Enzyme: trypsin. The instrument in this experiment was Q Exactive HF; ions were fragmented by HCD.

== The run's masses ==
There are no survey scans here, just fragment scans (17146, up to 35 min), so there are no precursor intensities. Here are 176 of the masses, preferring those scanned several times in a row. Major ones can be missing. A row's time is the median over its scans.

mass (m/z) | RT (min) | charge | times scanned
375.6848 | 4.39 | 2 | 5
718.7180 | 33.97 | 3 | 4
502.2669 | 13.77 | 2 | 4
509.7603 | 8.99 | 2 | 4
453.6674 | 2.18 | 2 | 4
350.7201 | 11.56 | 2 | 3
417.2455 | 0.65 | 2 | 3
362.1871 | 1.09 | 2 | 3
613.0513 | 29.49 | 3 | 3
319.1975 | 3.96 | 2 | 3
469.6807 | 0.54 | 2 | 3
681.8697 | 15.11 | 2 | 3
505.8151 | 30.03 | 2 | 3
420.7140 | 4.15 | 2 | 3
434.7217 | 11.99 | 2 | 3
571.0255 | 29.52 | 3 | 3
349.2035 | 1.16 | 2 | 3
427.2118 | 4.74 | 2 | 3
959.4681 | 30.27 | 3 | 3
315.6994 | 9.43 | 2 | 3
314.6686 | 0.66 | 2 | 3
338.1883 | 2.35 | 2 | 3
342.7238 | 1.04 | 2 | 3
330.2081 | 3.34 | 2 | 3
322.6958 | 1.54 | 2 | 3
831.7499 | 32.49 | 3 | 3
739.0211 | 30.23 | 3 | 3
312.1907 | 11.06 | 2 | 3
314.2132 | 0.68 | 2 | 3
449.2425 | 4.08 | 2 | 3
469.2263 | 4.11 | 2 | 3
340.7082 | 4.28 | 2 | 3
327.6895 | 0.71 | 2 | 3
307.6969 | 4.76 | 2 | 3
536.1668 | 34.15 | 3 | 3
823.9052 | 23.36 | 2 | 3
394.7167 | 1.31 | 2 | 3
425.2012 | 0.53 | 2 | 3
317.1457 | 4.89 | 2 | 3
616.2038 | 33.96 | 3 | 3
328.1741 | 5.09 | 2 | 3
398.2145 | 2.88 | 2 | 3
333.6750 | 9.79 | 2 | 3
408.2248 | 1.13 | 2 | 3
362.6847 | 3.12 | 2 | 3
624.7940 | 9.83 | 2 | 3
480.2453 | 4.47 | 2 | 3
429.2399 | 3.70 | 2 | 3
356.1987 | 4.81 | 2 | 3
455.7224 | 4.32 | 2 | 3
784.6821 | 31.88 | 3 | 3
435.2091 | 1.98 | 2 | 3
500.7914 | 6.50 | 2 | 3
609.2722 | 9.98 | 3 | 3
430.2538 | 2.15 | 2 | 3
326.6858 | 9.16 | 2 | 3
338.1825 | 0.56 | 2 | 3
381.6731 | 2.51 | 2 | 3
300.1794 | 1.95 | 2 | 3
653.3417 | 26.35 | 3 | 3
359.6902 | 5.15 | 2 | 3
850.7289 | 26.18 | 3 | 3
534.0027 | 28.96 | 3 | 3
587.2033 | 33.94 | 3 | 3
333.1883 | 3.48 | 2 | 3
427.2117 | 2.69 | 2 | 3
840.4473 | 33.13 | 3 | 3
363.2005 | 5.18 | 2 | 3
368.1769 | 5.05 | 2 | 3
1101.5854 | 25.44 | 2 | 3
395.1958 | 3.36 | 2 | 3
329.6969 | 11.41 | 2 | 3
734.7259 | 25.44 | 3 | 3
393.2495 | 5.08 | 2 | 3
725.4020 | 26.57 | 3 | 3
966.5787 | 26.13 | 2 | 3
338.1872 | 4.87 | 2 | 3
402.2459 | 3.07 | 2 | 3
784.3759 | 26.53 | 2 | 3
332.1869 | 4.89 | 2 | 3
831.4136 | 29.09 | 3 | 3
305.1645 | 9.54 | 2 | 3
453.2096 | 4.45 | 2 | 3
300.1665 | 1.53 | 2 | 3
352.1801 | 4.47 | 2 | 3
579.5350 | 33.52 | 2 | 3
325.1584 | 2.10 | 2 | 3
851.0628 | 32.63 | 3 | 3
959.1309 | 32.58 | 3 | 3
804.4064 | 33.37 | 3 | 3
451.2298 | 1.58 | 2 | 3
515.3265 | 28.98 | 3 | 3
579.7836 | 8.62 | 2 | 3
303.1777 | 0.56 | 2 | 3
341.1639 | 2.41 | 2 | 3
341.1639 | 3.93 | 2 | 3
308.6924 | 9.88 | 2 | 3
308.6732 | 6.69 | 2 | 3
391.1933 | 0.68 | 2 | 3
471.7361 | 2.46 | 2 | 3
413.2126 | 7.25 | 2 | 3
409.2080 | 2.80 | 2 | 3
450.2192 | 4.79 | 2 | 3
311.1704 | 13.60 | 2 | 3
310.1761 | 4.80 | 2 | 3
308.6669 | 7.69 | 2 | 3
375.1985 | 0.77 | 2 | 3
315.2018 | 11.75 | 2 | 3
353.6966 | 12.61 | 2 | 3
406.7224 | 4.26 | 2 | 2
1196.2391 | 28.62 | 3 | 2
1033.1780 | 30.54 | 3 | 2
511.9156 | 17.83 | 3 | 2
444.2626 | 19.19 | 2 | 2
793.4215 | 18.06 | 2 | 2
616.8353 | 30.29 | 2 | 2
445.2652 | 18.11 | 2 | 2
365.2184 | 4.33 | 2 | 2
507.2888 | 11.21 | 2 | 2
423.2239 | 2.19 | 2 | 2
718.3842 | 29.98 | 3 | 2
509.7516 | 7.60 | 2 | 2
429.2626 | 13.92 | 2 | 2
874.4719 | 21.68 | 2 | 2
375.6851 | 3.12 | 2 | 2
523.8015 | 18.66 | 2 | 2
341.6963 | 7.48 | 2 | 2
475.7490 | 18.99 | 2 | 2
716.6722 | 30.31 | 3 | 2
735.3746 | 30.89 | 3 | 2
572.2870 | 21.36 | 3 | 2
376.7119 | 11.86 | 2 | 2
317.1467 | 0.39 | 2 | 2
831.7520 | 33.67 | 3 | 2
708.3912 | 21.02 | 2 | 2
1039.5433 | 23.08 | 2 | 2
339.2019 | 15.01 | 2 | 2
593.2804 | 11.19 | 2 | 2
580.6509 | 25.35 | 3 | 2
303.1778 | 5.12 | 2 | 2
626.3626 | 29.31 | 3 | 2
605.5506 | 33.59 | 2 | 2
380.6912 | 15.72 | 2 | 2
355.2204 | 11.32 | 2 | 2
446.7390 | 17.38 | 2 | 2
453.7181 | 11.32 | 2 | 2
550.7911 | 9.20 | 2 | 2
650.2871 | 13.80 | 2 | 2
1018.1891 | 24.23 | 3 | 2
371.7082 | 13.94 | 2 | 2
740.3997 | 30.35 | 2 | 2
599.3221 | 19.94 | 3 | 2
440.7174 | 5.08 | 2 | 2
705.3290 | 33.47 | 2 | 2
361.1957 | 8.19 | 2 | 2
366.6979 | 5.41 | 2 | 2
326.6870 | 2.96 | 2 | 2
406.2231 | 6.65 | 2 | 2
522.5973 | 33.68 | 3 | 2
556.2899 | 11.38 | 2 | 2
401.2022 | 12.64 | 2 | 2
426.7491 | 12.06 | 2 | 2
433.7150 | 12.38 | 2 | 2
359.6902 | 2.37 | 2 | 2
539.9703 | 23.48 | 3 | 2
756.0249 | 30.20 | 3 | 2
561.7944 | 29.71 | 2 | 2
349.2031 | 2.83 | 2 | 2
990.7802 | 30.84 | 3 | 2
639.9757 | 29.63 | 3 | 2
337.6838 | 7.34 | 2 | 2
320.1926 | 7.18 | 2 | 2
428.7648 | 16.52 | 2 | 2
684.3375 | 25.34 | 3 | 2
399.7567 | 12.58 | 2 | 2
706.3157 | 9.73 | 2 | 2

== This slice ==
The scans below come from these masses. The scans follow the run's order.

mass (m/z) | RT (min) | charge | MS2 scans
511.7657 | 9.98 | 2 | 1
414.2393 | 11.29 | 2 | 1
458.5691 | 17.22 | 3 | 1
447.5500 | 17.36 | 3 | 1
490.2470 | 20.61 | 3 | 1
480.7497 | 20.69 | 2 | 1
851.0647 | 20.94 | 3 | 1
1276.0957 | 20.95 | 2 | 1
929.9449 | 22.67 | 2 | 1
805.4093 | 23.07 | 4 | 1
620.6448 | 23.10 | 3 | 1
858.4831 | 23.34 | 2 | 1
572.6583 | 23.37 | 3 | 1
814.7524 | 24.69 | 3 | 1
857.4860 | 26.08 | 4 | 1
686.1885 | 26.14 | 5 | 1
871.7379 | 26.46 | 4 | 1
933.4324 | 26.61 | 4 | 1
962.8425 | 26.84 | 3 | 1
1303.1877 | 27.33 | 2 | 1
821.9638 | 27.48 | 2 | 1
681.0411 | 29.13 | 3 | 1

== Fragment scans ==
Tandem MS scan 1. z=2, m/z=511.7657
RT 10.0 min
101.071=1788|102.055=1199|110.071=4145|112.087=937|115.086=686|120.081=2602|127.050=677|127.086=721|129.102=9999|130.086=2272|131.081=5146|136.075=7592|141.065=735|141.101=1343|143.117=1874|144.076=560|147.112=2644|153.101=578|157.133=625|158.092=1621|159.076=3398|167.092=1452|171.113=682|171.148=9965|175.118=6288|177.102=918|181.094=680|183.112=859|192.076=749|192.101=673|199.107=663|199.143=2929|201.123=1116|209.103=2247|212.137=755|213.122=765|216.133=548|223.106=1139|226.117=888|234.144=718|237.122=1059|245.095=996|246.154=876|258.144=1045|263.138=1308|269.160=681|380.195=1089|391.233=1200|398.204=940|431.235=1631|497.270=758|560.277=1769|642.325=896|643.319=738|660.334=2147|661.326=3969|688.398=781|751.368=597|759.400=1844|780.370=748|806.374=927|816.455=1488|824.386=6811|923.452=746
Candidates, best first:
1. VVYTENAAR - confident, 99%
Labelled peaks: {"a2": 171.15, "imm(Y)": 136.08, "y7": 824.39, "y1": 175.12, "y6": 661.33, "b2": 199.14, "y5": 560.28, "y4": 431.24, "y1-NH3": 158.09, "imm(E)": 102.06, "imm(R-NH3)": 112.09, "y7-H2O": 806.37, "y2": 246.15, "y8": 923.45, "y6-H2O": 643.32}

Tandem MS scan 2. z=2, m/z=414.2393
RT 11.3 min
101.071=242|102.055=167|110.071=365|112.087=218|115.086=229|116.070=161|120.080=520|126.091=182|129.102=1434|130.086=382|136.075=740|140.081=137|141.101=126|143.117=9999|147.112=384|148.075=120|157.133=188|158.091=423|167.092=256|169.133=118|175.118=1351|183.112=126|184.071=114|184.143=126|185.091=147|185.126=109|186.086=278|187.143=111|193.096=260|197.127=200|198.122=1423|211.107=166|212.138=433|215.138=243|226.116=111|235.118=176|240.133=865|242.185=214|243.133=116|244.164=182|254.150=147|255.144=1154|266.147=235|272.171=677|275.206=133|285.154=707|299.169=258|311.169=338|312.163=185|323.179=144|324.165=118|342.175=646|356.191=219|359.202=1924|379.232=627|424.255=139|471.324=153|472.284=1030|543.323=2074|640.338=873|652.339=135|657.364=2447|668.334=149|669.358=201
Candidates, best first:
1. [+57.0215]-LNAISPR - fairly confident, 90%
Labelled peaks: {"a1": 143.12, "y6": 657.36, "y5": 543.32, "y3": 359.20, "y1": 175.12, "y2-NH3": 255.14, "y4": 472.28, "y6-NH3": 640.34, "b2": 285.15, "y2": 272.17, "y3-NH3": 342.18, "y1-NH3": 158.09, "int(NA)": 186.09, "int(NAI)": 299.17, "b3": 356.19, "imm(R-NH3)": 112.09, "int(AI-CO)": 157.13, "int(SP)": 185.09, "int(AI)": 185.13}

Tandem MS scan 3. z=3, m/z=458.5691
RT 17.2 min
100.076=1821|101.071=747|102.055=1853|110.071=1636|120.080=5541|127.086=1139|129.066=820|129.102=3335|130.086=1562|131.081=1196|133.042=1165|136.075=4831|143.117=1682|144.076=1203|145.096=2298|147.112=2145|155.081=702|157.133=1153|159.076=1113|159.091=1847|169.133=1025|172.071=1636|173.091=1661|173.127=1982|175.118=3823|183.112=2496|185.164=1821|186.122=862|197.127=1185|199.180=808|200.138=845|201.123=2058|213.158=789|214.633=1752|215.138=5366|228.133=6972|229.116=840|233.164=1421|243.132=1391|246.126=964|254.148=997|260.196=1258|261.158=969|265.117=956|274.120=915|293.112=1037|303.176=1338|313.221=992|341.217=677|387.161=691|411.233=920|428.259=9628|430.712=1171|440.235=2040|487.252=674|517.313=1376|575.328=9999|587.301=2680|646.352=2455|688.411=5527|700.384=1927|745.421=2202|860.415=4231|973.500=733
Candidates, best first:
1. LESAIC[+57.0215]LFHQR - confident, 99%
Labelled peaks: {"imm(F)": 120.08, "a2": 215.14, "y6": 860.42, "y1": 175.12, "y4": 587.30, "y3": 440.24, "y5": 700.38, "imm(E)": 102.06, "imm(H)": 110.07, "b2": 243.13, "y2": 303.18, "y6++": 430.71, "imm(C(cam))": 133.04, "imm(Q)": 101.07, "y7": 973.50, "y7++": 487.25}
Likely also present: AGVIFPVGR [z=2] - b2 129.07, b3 228.13, b4 341.22, y4 428.26, y5 575.33, y6 688.41

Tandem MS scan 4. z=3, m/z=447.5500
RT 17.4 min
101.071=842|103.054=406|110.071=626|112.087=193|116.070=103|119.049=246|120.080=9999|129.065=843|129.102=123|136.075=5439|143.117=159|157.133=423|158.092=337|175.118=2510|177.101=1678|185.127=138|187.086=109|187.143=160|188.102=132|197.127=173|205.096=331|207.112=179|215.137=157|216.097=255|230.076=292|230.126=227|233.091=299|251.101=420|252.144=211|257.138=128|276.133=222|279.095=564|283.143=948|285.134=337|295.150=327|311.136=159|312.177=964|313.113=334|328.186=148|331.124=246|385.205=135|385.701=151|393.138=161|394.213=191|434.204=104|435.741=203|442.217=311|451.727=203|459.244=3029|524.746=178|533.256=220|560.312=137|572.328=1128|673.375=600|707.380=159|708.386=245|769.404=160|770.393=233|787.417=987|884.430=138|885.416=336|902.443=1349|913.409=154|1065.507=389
Candidates, best first:
1. AGFYDNTIFHR - confident, 99%
Labelled peaks: {"imm(F)": 120.08, "imm(Y)": 136.08, "y3": 459.24, "y1": 175.12, "int(GF-CO)": 177.10, "y7": 902.44, "y4": 572.33, "y6": 787.42, "y2": 312.18, "int(FY-CO)": 283.14, "b2": 129.07, "a2": 101.07, "imm(H)": 110.07, "y5": 673.38, "int(YD)": 279.10, "int(YD-CO)": 251.10, "y8": 1065.51, "int(FH)": 285.13, "y1-NH3": 158.09, "y7-NH3": 885.42, "int(DNT-H2O)": 313.11, "int(GF)": 205.10, "y2-NH3": 295.15, "y3-NH3": 442.22, "int(DN)": 230.08, "int(NT)": 216.10, "int(DNT)": 331.12, "y6-NH3": 770.39, "y3++": 230.13, "b3": 276.13, "y8++": 533.26, "y7++": 451.73, "imm(R-NH3)": 112.09, "y6++": 394.21, "y8-NH3++": 524.75, "int(TI-H2O)": 197.13, "int(YDN)": 393.14, "int(TI-CO)": 187.14, "y6-H2O": 769.40, "int(FY)": 311.14, "int(TI)": 215.14, "y6-NH3++": 385.70, "y5-H2O++": 328.19, "y7-H2O": 884.43, "y6-H2O++": 385.21, "int(NT-CO)": 188.10, "int(FH-CO)": 257.14}

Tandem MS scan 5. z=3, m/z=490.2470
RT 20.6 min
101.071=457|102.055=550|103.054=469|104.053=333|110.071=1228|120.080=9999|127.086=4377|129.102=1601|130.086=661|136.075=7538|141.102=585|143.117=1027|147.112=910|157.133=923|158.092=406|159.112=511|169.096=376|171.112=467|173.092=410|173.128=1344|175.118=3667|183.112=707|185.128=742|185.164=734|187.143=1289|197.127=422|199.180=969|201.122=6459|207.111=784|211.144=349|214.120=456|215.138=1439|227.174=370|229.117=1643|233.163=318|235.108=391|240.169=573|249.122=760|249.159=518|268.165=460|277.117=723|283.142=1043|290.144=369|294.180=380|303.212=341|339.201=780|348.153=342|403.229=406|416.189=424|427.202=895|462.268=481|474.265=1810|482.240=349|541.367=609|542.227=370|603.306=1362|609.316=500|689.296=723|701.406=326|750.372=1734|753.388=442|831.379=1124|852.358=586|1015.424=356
Candidates, best first: not identified

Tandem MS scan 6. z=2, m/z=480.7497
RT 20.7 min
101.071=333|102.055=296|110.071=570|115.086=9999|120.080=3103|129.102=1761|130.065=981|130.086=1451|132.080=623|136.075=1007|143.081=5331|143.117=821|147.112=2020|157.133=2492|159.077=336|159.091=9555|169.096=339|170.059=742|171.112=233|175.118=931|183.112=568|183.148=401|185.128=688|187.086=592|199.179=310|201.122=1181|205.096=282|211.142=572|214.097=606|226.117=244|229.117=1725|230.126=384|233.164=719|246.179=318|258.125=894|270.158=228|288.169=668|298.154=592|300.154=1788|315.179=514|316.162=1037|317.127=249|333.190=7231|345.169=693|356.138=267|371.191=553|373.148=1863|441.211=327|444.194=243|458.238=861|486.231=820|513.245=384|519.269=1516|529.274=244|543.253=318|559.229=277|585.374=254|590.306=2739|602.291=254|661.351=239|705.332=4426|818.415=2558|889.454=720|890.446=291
Candidates, best first:
1. AALDAWWK - leaning, 65%
2. AAIDAWWK - doubtful, 35%
Labelled peaks for the first candidate: {"a2": 115.09, "imm(W)": 159.09, "y2": 333.19, "b2": 143.08, "y5": 705.33, "y4": 590.31, "y6": 818.42, "int(AL-CO)": 157.13, "y1": 147.11, "int(DAW)": 373.15, "int(ALD)": 300.15, "y1-H2O": 129.10, "int(LD)": 229.12, "y3": 519.27, "y1-NH3": 130.09, "int(LD-CO)": 201.12, "y2-NH3": 316.16, "int(LDAW)": 486.23, "y7": 889.45, "int(AL)": 185.13, "b4": 371.19, "y2-H2O": 315.18, "int(DAWW)": 559.23}

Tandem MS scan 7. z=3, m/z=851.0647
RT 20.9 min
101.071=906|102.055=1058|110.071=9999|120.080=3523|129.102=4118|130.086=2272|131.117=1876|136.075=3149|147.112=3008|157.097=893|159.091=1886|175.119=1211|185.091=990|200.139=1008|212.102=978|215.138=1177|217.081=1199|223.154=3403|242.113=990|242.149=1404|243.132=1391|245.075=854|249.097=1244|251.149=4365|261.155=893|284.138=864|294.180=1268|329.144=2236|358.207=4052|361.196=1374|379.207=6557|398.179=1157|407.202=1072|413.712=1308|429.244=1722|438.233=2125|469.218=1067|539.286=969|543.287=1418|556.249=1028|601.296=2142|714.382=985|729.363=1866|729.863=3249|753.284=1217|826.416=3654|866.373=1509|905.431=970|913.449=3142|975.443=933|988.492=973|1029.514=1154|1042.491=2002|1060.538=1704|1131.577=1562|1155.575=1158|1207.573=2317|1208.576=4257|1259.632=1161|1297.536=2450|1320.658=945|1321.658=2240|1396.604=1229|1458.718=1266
Candidates, best first:
1. DENAWHISTEGGVLESPWNAPNK - confident, 99%
Labelled peaks: {"imm(H)": 110.07, "y1-H2O": 129.10, "y3": 358.21, "y7": 826.42, "y8": 913.45, "y1": 147.11, "b12": 1297.54, "y1-NH3": 130.09, "y9": 1042.49, "imm(W)": 159.09, "y6": 729.36, "y4": 429.24, "b7": 866.37, "y5": 543.29, "y7++": 413.71, "b13": 1396.60, "b6": 753.28, "a2": 217.08, "y10": 1155.58, "int(PWN)": 398.18, "int(PWNA)": 469.22, "imm(E)": 102.06, "y2": 261.16, "b2": 245.08}
Likely also present: IQHLGYSWLYGSFK [z=2] - b2 242.15, y2 294.18, b3 379.21, y4 438.23, y5 601.30, y6 714.38, y10 1207.57, y11 1320.66

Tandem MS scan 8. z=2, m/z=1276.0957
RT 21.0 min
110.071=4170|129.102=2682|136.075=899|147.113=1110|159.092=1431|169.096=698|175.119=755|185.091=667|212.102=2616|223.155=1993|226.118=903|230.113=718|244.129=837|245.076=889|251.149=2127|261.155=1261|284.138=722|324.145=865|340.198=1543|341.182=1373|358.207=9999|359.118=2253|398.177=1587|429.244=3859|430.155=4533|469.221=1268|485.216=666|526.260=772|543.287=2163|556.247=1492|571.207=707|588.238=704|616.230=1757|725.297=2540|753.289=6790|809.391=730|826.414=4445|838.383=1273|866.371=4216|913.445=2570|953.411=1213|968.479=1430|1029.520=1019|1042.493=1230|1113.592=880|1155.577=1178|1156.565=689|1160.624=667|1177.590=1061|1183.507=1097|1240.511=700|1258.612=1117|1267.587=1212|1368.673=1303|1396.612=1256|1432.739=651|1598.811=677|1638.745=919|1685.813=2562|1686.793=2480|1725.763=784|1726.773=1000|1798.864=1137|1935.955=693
Same neutral mass as scan 7, at another charge and at about the same time. Recurring here: scan 7's y2, y3, y4, y5, y7, y8, y9 and y10.
Candidates, best first:
1. DENAWHISTEGGVLESPWNAPNK - confident, 99%
Labelled peaks: {"y3": 358.21, "b6": 753.29, "b4": 430.16, "y7": 826.41, "b7": 866.37, "imm(H)": 110.07, "y4": 429.24, "y1-H2O": 129.10, "int(PN)": 212.10, "y8": 913.45, "y16": 1685.81, "a6": 725.30, "b3": 359.12, "y5": 543.29, "int(HI)": 251.15, "int(HI-CO)": 223.16, "b5": 616.23, "y3-H2O": 340.20, "imm(W)": 159.09, "y18++": 968.48, "y3-NH3": 341.18, "y13": 1368.67, "a7": 838.38, "int(PWNA)": 469.22, "y2": 261.16, "b13": 1396.61, "y9": 1042.49, "b8": 953.41, "parent-NH3++": 1267.59, "y10": 1155.58, "y1": 147.11, "b10": 1183.51, "b16 isotope": 1726.77, "b15": 1638.75, "b2": 245.08, "int(WH)": 324.15, "y2-NH3": 244.13, "b16": 1725.76, "y5-NH3": 526.26, "y7-NH3": 809.39, "int(PW)": 284.14, "a5": 588.24, "b11": 1240.51, "int(AP)": 169.10, "y18": 1935.96, "int(SP)": 185.09, "int(SPWN)": 485.22}

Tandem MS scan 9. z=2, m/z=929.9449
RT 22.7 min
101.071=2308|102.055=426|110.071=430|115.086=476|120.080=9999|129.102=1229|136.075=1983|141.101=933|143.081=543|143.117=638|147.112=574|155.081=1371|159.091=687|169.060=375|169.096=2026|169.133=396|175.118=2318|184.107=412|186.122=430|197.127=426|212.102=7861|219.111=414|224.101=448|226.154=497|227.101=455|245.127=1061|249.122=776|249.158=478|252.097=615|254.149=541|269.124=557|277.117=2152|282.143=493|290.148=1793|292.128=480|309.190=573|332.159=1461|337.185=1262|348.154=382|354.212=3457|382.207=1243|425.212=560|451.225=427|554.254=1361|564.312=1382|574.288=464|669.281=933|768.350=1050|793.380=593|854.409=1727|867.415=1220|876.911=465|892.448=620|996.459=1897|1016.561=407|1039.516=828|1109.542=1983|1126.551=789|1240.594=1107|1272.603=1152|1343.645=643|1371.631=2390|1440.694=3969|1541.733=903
Candidates, best first:
1. AAFEPAYLEVVDESYR - confident, 99%
Labelled peaks: {"imm(F)": 120.08, "y12": 1440.69, "y1": 175.12, "imm(Y)": 136.08, "y9": 1109.54, "y8": 996.46, "b3": 290.15, "int(PAY)": 332.16, "y4": 554.25, "y7": 867.42, "y10": 1272.60, "y6": 768.35, "y5": 669.28, "y11": 1343.65, "y3": 425.21, "b2": 143.08, "a2": 115.09, "int(PAYLE)": 574.29, "imm(E)": 102.06, "int(AFE)": 348.15}

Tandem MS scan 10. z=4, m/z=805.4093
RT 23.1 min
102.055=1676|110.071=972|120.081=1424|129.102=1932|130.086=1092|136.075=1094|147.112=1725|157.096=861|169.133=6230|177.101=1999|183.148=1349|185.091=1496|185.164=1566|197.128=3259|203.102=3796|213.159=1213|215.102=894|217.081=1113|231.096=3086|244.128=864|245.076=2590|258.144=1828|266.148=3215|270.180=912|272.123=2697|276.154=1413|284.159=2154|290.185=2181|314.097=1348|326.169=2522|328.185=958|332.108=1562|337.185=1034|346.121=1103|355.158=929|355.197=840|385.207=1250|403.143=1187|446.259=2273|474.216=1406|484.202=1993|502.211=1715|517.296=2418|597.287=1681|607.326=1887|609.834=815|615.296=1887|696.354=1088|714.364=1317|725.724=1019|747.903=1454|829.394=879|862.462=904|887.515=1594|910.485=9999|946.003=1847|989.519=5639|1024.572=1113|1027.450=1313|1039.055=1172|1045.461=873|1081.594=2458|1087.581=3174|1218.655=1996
Candidates, best first:
1. TEDGVLVDESPVSAPLDYLHGHGSLIAGLEK - confident, 99%
Labelled peaks: {"y17++": 910.49, "int(PV-CO)": 169.13, "y19++": 989.52, "a2": 203.10, "int(PV)": 197.13, "int(SPV-H2O)": 266.15, "y21++": 1087.58, "b2": 231.10, "int(DGV)": 272.12, "int(ED)": 245.08, "int(PLD)": 326.17, "y11": 1081.59, "y5": 517.30, "y4": 446.26, "int(SPV)": 284.16, "y12": 1218.66, "b5-H2O": 484.20, "y1-H2O": 129.10, "y17+++": 607.33, "b6": 615.30, "y18++": 946.00, "y2-H2O": 258.14, "y1": 147.11, "b5": 502.21, "b6-H2O": 597.29, "imm(E)": 102.06, "y9": 887.52, "int(VL-CO)": 185.16, "int(DES)": 332.11, "int(SP)": 185.09, "y14++": 747.90, "y2": 276.15, "a5": 474.22, "int(DES-H2O)": 314.10, "b7": 714.36, "b10-H2O": 1027.45, "int(DGVL)": 385.21, "int(VL)": 213.16, "b4": 403.14, "y20++": 1039.06, "int(ES)": 217.08, "y10": 1024.57, "b3": 346.12, "imm(Y)": 136.08, "y1-NH3": 130.09, "b7-H2O": 696.35, "imm(H)": 110.07, "int(LVD)": 328.19, "int(GVL)": 270.18, "int(VD)": 215.10, "b8": 829.39, "b10": 1045.46, "int(GV)": 157.10, "int(PVSA)": 355.20, "y12++": 609.83}

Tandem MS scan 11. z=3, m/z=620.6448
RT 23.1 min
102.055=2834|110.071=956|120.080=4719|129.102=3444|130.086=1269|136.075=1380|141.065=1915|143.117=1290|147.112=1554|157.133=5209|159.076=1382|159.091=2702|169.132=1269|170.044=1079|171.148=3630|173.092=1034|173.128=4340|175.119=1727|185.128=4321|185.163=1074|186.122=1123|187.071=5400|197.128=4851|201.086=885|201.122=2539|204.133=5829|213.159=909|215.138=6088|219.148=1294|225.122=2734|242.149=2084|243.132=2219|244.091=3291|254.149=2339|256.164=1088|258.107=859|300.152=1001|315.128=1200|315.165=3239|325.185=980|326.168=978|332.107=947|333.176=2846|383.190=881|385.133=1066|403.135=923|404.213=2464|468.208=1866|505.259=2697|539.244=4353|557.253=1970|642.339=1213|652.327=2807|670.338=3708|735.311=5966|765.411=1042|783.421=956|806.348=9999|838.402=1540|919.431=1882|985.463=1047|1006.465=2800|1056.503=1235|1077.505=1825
Candidates, best first:
1. ELGEGALLASLADDTAEGK - confident, 99%
Labelled peaks: {"y8": 806.35, "a2": 215.14, "y7": 735.31, "y2": 204.13, "int(GE)": 187.07, "int(AL-CO)": 157.13, "b6-H2O": 539.24, "int(SL-CO)": 173.13, "int(AL)": 185.13, "b7": 670.34, "y1-H2O": 129.10, "int(GEG)": 244.09, "y3-H2O": 315.17, "y3": 333.18, "a1": 102.06, "b7-H2O": 652.33, "y10": 1006.47, "b2-H2O": 225.12, "y5": 505.26, "int(SL)": 201.12, "y4": 404.21, "b2": 243.13, "int(GAL)": 242.15, "b6": 557.25, "int(AS-H2O)": 141.07, "y9": 919.43, "b5-H2O": 468.21, "y11": 1077.51, "y1": 147.11, "int(AS)": 159.08, "y1-NH3": 130.09, "a7": 642.34, "int(GEGA)": 315.13, "y2-H2O": 186.12, "b8-H2O": 765.41, "int(TA)": 173.09, "b3": 300.15, "b8": 783.42, "int(DDT)": 332.11, "int(AE)": 201.09, "int(EGA)": 258.11}

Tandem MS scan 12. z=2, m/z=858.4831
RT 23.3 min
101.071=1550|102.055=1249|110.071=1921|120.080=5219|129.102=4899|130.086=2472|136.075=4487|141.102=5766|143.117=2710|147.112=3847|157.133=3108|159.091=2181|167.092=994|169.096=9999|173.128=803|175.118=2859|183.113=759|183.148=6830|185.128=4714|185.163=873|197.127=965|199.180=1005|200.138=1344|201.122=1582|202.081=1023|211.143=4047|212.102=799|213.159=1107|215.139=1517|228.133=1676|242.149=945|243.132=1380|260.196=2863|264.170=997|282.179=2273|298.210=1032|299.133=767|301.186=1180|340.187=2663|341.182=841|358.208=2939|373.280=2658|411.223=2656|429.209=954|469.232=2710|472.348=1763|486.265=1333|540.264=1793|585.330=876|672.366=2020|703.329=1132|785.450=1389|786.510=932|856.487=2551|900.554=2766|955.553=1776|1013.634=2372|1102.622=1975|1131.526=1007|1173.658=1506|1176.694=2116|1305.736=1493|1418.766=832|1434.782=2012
Candidates, best first:
1. APIEEYLNSNIVLLK - confident, 99%
Labelled peaks: {"b2": 169.10, "a2": 141.10, "y1-H2O": 129.10, "imm(Y)": 136.08, "y1": 147.11, "y2": 260.20, "y8": 900.55, "int(PIE)": 340.19, "y3": 373.28, "b4": 411.22, "y1-NH3": 130.09, "y9": 1013.63, "b3": 282.18, "y10": 1176.69, "y12": 1434.78, "b5": 540.26, "y4": 472.35, "y11": 1305.74, "imm(E)": 102.06, "b6": 703.33, "b10": 1131.53, "b3-H2O": 264.17, "int(LNSN)": 429.21, "y7": 786.51}

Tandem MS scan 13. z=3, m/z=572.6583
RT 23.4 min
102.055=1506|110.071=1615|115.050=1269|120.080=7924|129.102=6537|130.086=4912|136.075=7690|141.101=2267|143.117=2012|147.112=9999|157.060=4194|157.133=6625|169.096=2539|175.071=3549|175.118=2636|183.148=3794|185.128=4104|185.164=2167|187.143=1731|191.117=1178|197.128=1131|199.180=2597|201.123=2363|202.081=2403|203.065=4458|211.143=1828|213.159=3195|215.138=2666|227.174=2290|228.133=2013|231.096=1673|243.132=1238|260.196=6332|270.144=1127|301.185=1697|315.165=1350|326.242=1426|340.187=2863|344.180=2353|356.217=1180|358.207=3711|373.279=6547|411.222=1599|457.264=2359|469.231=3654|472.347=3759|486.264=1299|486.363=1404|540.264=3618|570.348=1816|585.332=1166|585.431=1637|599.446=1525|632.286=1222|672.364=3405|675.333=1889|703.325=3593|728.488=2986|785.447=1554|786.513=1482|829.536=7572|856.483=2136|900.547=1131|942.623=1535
Same neutral mass as scan 12, at another charge and at about the same time. The peaks in common include that scan's b4, b5, b6, y1, y2, y3, y4 and y8.
Candidates, best first:
1. APIEEYLNSNIVLLK - confident, 99%
Labelled peaks: {"y1": 147.11, "imm(Y)": 136.08, "y3": 373.28, "y1-H2O": 129.10, "y2": 260.20, "y1-NH3": 130.09, "y4": 472.35, "b5": 540.26, "b6": 703.33, "int(PIE)": 340.19, "b2": 169.10, "a2": 141.10, "a6": 675.33, "y3++": 187.14, "y5": 585.43, "b4": 411.22, "imm(E)": 102.06, "int(IVL)": 326.24, "int(LNS)": 315.17, "int(PIEEY)": 632.29, "y8": 900.55}

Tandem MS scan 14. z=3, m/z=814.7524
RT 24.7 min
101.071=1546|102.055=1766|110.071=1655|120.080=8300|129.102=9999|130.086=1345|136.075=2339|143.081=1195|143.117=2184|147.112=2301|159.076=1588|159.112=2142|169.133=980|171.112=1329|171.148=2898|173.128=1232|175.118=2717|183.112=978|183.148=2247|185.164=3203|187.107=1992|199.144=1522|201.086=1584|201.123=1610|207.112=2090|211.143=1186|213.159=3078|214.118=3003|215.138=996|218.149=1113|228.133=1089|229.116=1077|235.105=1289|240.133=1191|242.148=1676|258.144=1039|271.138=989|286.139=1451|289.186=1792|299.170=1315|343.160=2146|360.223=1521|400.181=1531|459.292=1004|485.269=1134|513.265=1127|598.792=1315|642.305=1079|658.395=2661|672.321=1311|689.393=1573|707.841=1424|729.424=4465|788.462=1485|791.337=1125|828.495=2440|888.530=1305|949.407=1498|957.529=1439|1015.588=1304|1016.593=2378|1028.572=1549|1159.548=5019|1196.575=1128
Candidates, best first:
1. VGEGIEKPVDNFAEEVAAQVAAAK - fairly confident, 85%
Labelled peaks: {"a2": 129.10, "imm(F)": 120.08, "y8": 729.42, "int(AAA)": 214.12, "y9": 828.50, "y1": 147.11, "b4": 343.16, "y3": 289.19, "imm(E)": 102.06, "int(VAA)": 242.15, "y2-NH3": 201.12, "imm(Q)": 101.07, "y4": 360.22, "b3": 286.14, "y10": 957.53, "y1-NH3": 130.09, "int(AQV)": 299.17, "y2": 218.15, "a3": 258.14, "y5": 459.29, "int(AAQ)": 271.14}

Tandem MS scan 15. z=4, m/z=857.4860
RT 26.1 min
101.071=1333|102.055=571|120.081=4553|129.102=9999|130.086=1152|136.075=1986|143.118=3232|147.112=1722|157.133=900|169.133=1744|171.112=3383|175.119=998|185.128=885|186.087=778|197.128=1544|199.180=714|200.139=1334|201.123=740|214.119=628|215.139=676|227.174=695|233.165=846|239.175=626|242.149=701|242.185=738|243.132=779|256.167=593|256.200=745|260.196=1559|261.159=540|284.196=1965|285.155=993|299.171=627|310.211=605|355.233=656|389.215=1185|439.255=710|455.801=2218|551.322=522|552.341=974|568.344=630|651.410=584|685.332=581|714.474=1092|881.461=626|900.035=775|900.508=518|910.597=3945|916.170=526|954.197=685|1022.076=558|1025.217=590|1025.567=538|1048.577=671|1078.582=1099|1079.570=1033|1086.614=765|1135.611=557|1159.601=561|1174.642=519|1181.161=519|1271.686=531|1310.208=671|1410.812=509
Candidates, best first:
1. VAIANVLKEEGFIEDFKIEGDAKPVLELVLK - fairly confident, 90%
Labelled peaks: {"y1-H2O": 129.10, "imm(F)": 120.08, "y8": 910.60, "b2": 171.11, "a2": 143.12, "y8++": 455.80, "b3": 284.20, "int(PV-CO)": 169.13, "y1": 147.11, "y2": 260.20, "int(PV)": 197.13, "int(AK)": 200.14, "y1-NH3": 130.09, "y6": 714.47, "int(ANV)": 285.16, "int(PVLEL)": 552.34, "int(AI-CO)": 157.13, "int(AI)": 185.13, "int(FI-CO)": 233.17, "int(IE)": 243.13, "int(AN)": 186.09, "y16++": 900.04, "a3": 256.20, "y2-H2O": 242.19, "int(PVLE)": 439.26, "int(IE-CO)": 215.14, "y28+++": 1048.58, "b4": 355.23, "b6": 568.34, "int(NV)": 214.12, "int(IAN)": 299.17, "int(PVL)": 310.21, "int(AIA)": 256.17, "int(PVLELV)": 651.41, "imm(E)": 102.06, "b21++": 1159.60, "y18++": 1022.08, "int(FI)": 261.16, "b12": 1271.69, "y24+++": 916.17, "b6-NH3": 551.32, "y13": 1410.81}

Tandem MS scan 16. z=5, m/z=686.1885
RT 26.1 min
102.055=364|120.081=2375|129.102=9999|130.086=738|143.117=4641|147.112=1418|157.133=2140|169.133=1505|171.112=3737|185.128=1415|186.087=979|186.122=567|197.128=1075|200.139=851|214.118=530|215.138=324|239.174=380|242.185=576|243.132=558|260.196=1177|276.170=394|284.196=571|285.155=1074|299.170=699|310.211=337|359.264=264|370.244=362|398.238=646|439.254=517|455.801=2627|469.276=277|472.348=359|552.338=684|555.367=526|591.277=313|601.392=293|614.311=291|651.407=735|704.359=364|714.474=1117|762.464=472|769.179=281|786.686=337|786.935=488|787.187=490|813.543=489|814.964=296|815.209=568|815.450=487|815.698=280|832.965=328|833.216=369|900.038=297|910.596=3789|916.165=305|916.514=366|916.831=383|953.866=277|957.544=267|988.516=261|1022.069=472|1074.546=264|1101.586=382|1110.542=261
Same neutral mass as scan 15, in a different charge state and at about the same time. Shared peaks include scan 15's y1, y2, y6, y8, y8++, y16++, y18++ and y24+++.
Candidates, best first:
1. VAIANVLKEEGFIEDFKIEGDAKPVLELVLK - confident, 99%
Labelled peaks: {"y1-H2O": 129.10, "a2": 143.12, "y8": 910.60, "b2": 171.11, "y8++": 455.80, "imm(F)": 120.08, "int(AI-CO)": 157.13, "int(PV-CO)": 169.13, "y1": 147.11, "int(AI)": 185.13, "y2": 260.20, "y6": 714.47, "int(PV)": 197.13, "int(ANV)": 285.16, "int(AN)": 186.09, "int(AK)": 200.14, "y1-NH3": 130.09, "int(PVLELV)": 651.41, "int(IAN)": 299.17, "int(PVLEL)": 552.34, "int(IANV)": 398.24, "y2-H2O": 242.19, "b3": 284.20, "int(NV-CO)": 186.12, "int(IE)": 243.13, "int(NV)": 214.12, "y10++": 555.37, "int(PVLE)": 439.25, "y7": 813.54, "y18++": 1022.07, "int(FK)": 276.17, "imm(E)": 102.06, "y4": 472.35, "int(PVL)": 310.21, "int(IE-CO)": 215.14, "y24+++": 916.17, "y16++": 900.04, "y5": 601.39, "b5": 469.28, "y25+++": 953.87, "y17++": 957.54, "y3": 359.26}

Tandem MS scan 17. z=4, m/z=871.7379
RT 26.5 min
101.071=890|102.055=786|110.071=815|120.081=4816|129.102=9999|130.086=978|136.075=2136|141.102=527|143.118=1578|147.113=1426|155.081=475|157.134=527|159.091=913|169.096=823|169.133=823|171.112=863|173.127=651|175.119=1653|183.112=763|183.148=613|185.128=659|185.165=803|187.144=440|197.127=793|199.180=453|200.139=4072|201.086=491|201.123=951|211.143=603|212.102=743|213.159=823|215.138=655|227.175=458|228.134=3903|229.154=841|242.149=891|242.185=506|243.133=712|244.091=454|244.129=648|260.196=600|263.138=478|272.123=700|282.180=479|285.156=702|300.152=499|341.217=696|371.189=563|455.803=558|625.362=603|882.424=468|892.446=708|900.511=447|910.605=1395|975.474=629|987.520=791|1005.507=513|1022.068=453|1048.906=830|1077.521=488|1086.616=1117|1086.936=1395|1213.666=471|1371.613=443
Candidates, best first:
1. [+57.0215]-VAIANVLKEEGFIEDFKIEGDAKPVLELVLK - doubtful, 35%
Labelled peaks: {"a1": 129.10, "imm(F)": 120.08, "a2": 200.14, "b2": 228.13, "y1": 147.11, "y8": 910.61, "y1-NH3": 130.09, "int(VL)": 213.16, "int(PV-CO)": 169.13, "int(VL-CO)": 185.17, "int(PV)": 197.13, "imm(E)": 102.06, "int(IE)": 243.13, "int(ANV)": 285.16, "b3": 341.22, "int(AI)": 185.13, "int(IE-CO)": 215.14, "b6": 625.36, "y2": 260.20, "y8++": 455.80, "int(AI-CO)": 157.13, "y2-H2O": 242.19, "int(IEG)": 300.15, "int(GDA)": 244.09, "y18++": 1022.07}

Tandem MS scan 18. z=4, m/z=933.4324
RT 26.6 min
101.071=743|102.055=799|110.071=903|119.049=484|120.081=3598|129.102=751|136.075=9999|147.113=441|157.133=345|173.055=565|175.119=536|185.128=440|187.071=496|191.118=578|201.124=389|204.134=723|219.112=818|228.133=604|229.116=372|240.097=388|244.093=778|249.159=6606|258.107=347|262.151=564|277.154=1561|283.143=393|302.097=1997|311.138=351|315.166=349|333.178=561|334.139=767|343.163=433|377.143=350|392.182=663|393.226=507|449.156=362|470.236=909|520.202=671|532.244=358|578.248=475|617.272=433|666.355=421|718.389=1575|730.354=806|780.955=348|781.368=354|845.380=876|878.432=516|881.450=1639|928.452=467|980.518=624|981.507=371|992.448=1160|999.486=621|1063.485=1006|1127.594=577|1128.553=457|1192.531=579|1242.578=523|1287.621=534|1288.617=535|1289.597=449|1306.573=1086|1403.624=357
Candidates, best first:
1. YLDGEFALNDFITHTM[+15.9949]GLEQINEAFDLM[+15.9949]HEGK - fairly confident, 90%
Labelled peaks: {"imm(Y)": 136.08, "a2": 249.16, "imm(F)": 120.08, "int(DGE)": 302.10, "b2": 277.15, "y8": 992.45, "y11": 1306.57, "y9": 1063.49, "y4": 470.24, "imm(H)": 110.07, "y7": 845.38, "int(FA)": 219.11, "y6": 730.35, "imm(E)": 102.06, "int(NE)": 244.09, "int(GEF)": 334.14, "y1-H2O": 129.10, "imm(Q)": 101.07, "y2": 204.13, "b3": 392.18, "y9-CH4SO": 999.49, "int(LN)": 228.13, "y10": 1192.53, "int(FA-CO)": 191.12, "int(DG)": 173.06, "y3": 333.18, "y11-CH4SO": 1242.58, "int(GE)": 187.07, "b5": 578.25, "y8-CH4SO": 928.45, "y1": 147.11, "int(AL)": 185.13, "y5": 617.27, "int(LND)": 343.16, "y6-CH4SO": 666.36, "int(LD-CO)": 201.12, "int(EQ-H2O)": 240.10, "int(LD)": 229.12, "y9++": 532.24, "int(NDF)": 377.14, "y3-H2O": 315.17, "int(EQ)": 258.11, "int(AL-CO)": 157.13}

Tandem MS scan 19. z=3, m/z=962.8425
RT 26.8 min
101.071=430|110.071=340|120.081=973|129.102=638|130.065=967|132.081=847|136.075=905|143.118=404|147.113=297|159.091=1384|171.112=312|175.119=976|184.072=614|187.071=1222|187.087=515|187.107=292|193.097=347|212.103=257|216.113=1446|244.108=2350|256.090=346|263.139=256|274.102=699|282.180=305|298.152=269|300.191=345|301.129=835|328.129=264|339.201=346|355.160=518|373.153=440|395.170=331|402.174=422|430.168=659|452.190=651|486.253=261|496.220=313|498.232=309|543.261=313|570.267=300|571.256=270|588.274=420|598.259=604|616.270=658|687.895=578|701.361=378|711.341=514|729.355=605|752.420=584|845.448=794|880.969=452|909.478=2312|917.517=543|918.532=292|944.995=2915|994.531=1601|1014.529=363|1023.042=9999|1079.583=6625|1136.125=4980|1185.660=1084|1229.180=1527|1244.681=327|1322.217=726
Candidates, best first:
1. GWGESVIIGVAGAGEEISTRPFQLVTGR - confident, 99%
Labelled peaks: {"y20++": 1023.04, "y21++": 1079.58, "y22++": 1136.13, "y18++": 945.00, "b2": 244.11, "y17++": 909.48, "y19++": 994.53, "y24++": 1229.18, "a2": 216.11, "imm(W)": 159.09, "int(GE)": 187.07, "y23++": 1185.66, "y1": 175.12, "imm(F)": 120.08, "b3": 301.13, "y15++": 845.45, "y26++": 1322.22, "int(GES)": 274.10, "b4": 430.17, "b6": 616.27, "b7": 729.36, "b6-H2O": 598.26, "y13++": 752.42, "y12++": 687.90, "y8": 917.52, "b7-H2O": 711.34, "y16++": 880.97, "int(WGE)": 373.15, "imm(Q)": 101.07, "a4": 402.17, "a6": 588.27, "int(IG-CO)": 143.12, "a7": 701.36, "y20-NH3++": 1014.53, "int(GES-H2O)": 256.09, "int(SVI)": 300.19, "y11-NH3": 1244.68, "int(IG)": 171.11, "int(SVI-H2O)": 282.18, "int(SV)": 187.11}

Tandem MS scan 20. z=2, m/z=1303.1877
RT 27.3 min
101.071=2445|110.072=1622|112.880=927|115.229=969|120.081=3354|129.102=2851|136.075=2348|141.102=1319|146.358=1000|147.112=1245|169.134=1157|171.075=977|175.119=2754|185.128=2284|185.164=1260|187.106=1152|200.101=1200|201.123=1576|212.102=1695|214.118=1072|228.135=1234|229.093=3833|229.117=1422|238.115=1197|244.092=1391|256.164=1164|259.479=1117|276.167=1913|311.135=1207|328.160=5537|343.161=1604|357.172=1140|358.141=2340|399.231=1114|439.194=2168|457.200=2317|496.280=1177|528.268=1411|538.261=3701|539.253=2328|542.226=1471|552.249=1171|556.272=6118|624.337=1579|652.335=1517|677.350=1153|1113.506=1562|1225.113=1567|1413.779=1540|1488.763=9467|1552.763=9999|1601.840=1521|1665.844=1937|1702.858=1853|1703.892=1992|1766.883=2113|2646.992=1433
Candidates, best first:
1. EVNNVLGLTLPQTLEAYDVM[+15.9949]LTR - fairly confident, 90%
Labelled peaks: {"y13": 1552.76, "y13-CH4SO": 1488.76, "b5": 556.27, "int(VNN)": 328.16, "b5-H2O": 538.26, "y1": 175.12, "imm(Q)": 101.07, "imm(Y)": 136.08, "b5-NH3": 539.25, "b4": 457.20, "b4-H2O": 439.19, "y15": 1766.88, "y14": 1665.84, "y2": 276.17, "b3": 343.16, "a2": 201.12, "y9": 1113.51, "y14-CH4SO": 1601.84, "b6-NH3": 652.34, "b2": 229.12}

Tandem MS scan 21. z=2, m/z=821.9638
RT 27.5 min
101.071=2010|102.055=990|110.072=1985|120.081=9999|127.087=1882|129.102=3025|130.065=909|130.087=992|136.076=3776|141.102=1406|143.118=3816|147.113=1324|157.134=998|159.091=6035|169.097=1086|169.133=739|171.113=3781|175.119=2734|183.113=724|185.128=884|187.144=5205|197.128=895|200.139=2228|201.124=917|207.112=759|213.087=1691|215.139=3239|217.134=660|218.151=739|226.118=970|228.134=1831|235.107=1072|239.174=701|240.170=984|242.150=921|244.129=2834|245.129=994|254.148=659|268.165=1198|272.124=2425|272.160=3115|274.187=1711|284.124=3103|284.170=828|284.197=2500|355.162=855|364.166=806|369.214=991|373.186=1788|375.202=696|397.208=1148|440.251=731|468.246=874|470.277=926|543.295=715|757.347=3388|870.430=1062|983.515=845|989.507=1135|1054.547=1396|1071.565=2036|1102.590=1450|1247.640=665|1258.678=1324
Candidates, best first:
1. TLGIGVINFAYYLAK - confident, 99%
Labelled peaks: {"imm(F)": 120.08, "a2": 187.14, "imm(Y)": 136.08, "b2": 215.14, "b3": 272.16, "y1-H2O": 129.10, "int(LGI)": 284.20, "y2-H2O": 200.14, "int(GIG)": 228.13, "y9": 1102.59, "y1": 147.11, "y11": 1258.68, "y8": 989.51, "y1-NH3": 130.09, "y2-NH3": 201.12, "b2-H2O": 197.13, "y2": 218.15, "int(INF)": 375.20, "b3-H2O": 254.15}

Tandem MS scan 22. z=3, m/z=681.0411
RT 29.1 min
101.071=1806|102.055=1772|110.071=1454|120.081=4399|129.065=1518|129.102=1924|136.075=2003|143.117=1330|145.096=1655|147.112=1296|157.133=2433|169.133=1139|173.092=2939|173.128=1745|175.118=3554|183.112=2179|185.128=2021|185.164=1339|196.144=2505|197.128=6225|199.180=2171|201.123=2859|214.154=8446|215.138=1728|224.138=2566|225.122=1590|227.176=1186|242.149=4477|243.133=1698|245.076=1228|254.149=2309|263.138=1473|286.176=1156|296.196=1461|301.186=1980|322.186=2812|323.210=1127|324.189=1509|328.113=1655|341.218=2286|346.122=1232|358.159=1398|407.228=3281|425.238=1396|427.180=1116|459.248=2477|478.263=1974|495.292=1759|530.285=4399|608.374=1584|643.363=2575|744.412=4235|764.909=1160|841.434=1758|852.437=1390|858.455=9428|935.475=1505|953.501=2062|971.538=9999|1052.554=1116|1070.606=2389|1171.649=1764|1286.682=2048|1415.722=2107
Candidates, best first:
1. QLVTAIEDTVINTLAHFR - confident, 99%
Labelled peaks: {"y8": 971.54, "y7": 858.46, "a2": 214.15, "int(TL-H2O)": 197.13, "b2": 242.15, "imm(F)": 120.08, "y4": 530.29, "y6": 744.41, "y1": 175.12, "int(TA)": 173.09, "int(VT)": 201.12, "y2": 322.19, "y5": 643.36, "b2-H2O": 224.14, "y3": 459.25, "int(AI-CO)": 157.13, "y9": 1070.61, "b3": 341.22, "int(VT-H2O)": 183.11, "y12": 1415.72, "y11": 1286.68, "int(AI)": 185.13, "a1": 101.07, "imm(E)": 102.06, "y10": 1171.65, "b5-H2O": 495.29, "y7-NH3": 841.43, "int(VT-CO)": 173.13, "int(TL)": 215.14, "int(IE)": 243.13, "int(TA-CO)": 145.10, "int(EDT-H2O)": 328.11, "b2-NH3": 225.12, "b6-H2O": 608.37, "b3-NH3": 324.19, "imm(H)": 110.07, "int(IED)": 358.16, "b4-NH3": 425.24, "b8-H2O": 852.44, "int(EDT)": 346.12, "int(ED)": 245.08, "y13++": 764.91, "int(TAI)": 286.18, "b3-H2O": 323.21, "b10-H2O": 1052.55}

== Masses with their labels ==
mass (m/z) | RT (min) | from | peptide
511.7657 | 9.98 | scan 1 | VVYTENAAR
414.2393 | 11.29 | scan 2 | [+57.0215]-LNAISPR
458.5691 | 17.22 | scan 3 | LESAIC[+57.0215]LFHQR
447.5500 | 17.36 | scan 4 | AGFYDNTIFHR
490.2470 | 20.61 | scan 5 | not assigned
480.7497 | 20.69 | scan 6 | AALDAWWK (I or L uncertain)
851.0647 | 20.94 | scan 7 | DENAWHISTEGGVLESPWNAPNK
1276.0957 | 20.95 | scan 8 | DENAWHISTEGGVLESPWNAPNK
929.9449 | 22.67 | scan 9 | AAFEPAYLEVVDESYR
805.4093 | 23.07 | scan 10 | TEDGVLVDESPVSAPLDYLHGHGSLIAGLEK
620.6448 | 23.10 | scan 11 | ELGEGALLASLADDTAEGK
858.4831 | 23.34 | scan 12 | APIEEYLNSNIVLLK
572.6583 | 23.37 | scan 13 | APIEEYLNSNIVLLK
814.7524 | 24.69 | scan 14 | VGEGIEKPVDNFAEEVAAQVAAAK
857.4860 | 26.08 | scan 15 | VAIANVLKEEGFIEDFKIEGDAKPVLELVLK
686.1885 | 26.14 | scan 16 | VAIANVLKEEGFIEDFKIEGDAKPVLELVLK
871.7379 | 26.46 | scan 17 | [+57.0215]-VAIANVLKEEGFIEDFKIEGDAKPVLELVLK (only a guess)
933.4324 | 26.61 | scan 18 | YLDGEFALNDFITHTM[+15.9949]GLEQINEAFDLM[+15.9949]HEGK
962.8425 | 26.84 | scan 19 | GWGESVIIGVAGAGEEISTRPFQLVTGR
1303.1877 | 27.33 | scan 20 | EVNNVLGLTLPQTLEAYDVM[+15.9949]LTR
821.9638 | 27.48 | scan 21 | TLGIGVINFAYYLAK
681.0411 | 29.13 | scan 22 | QLVTAIEDTVINTLAHFR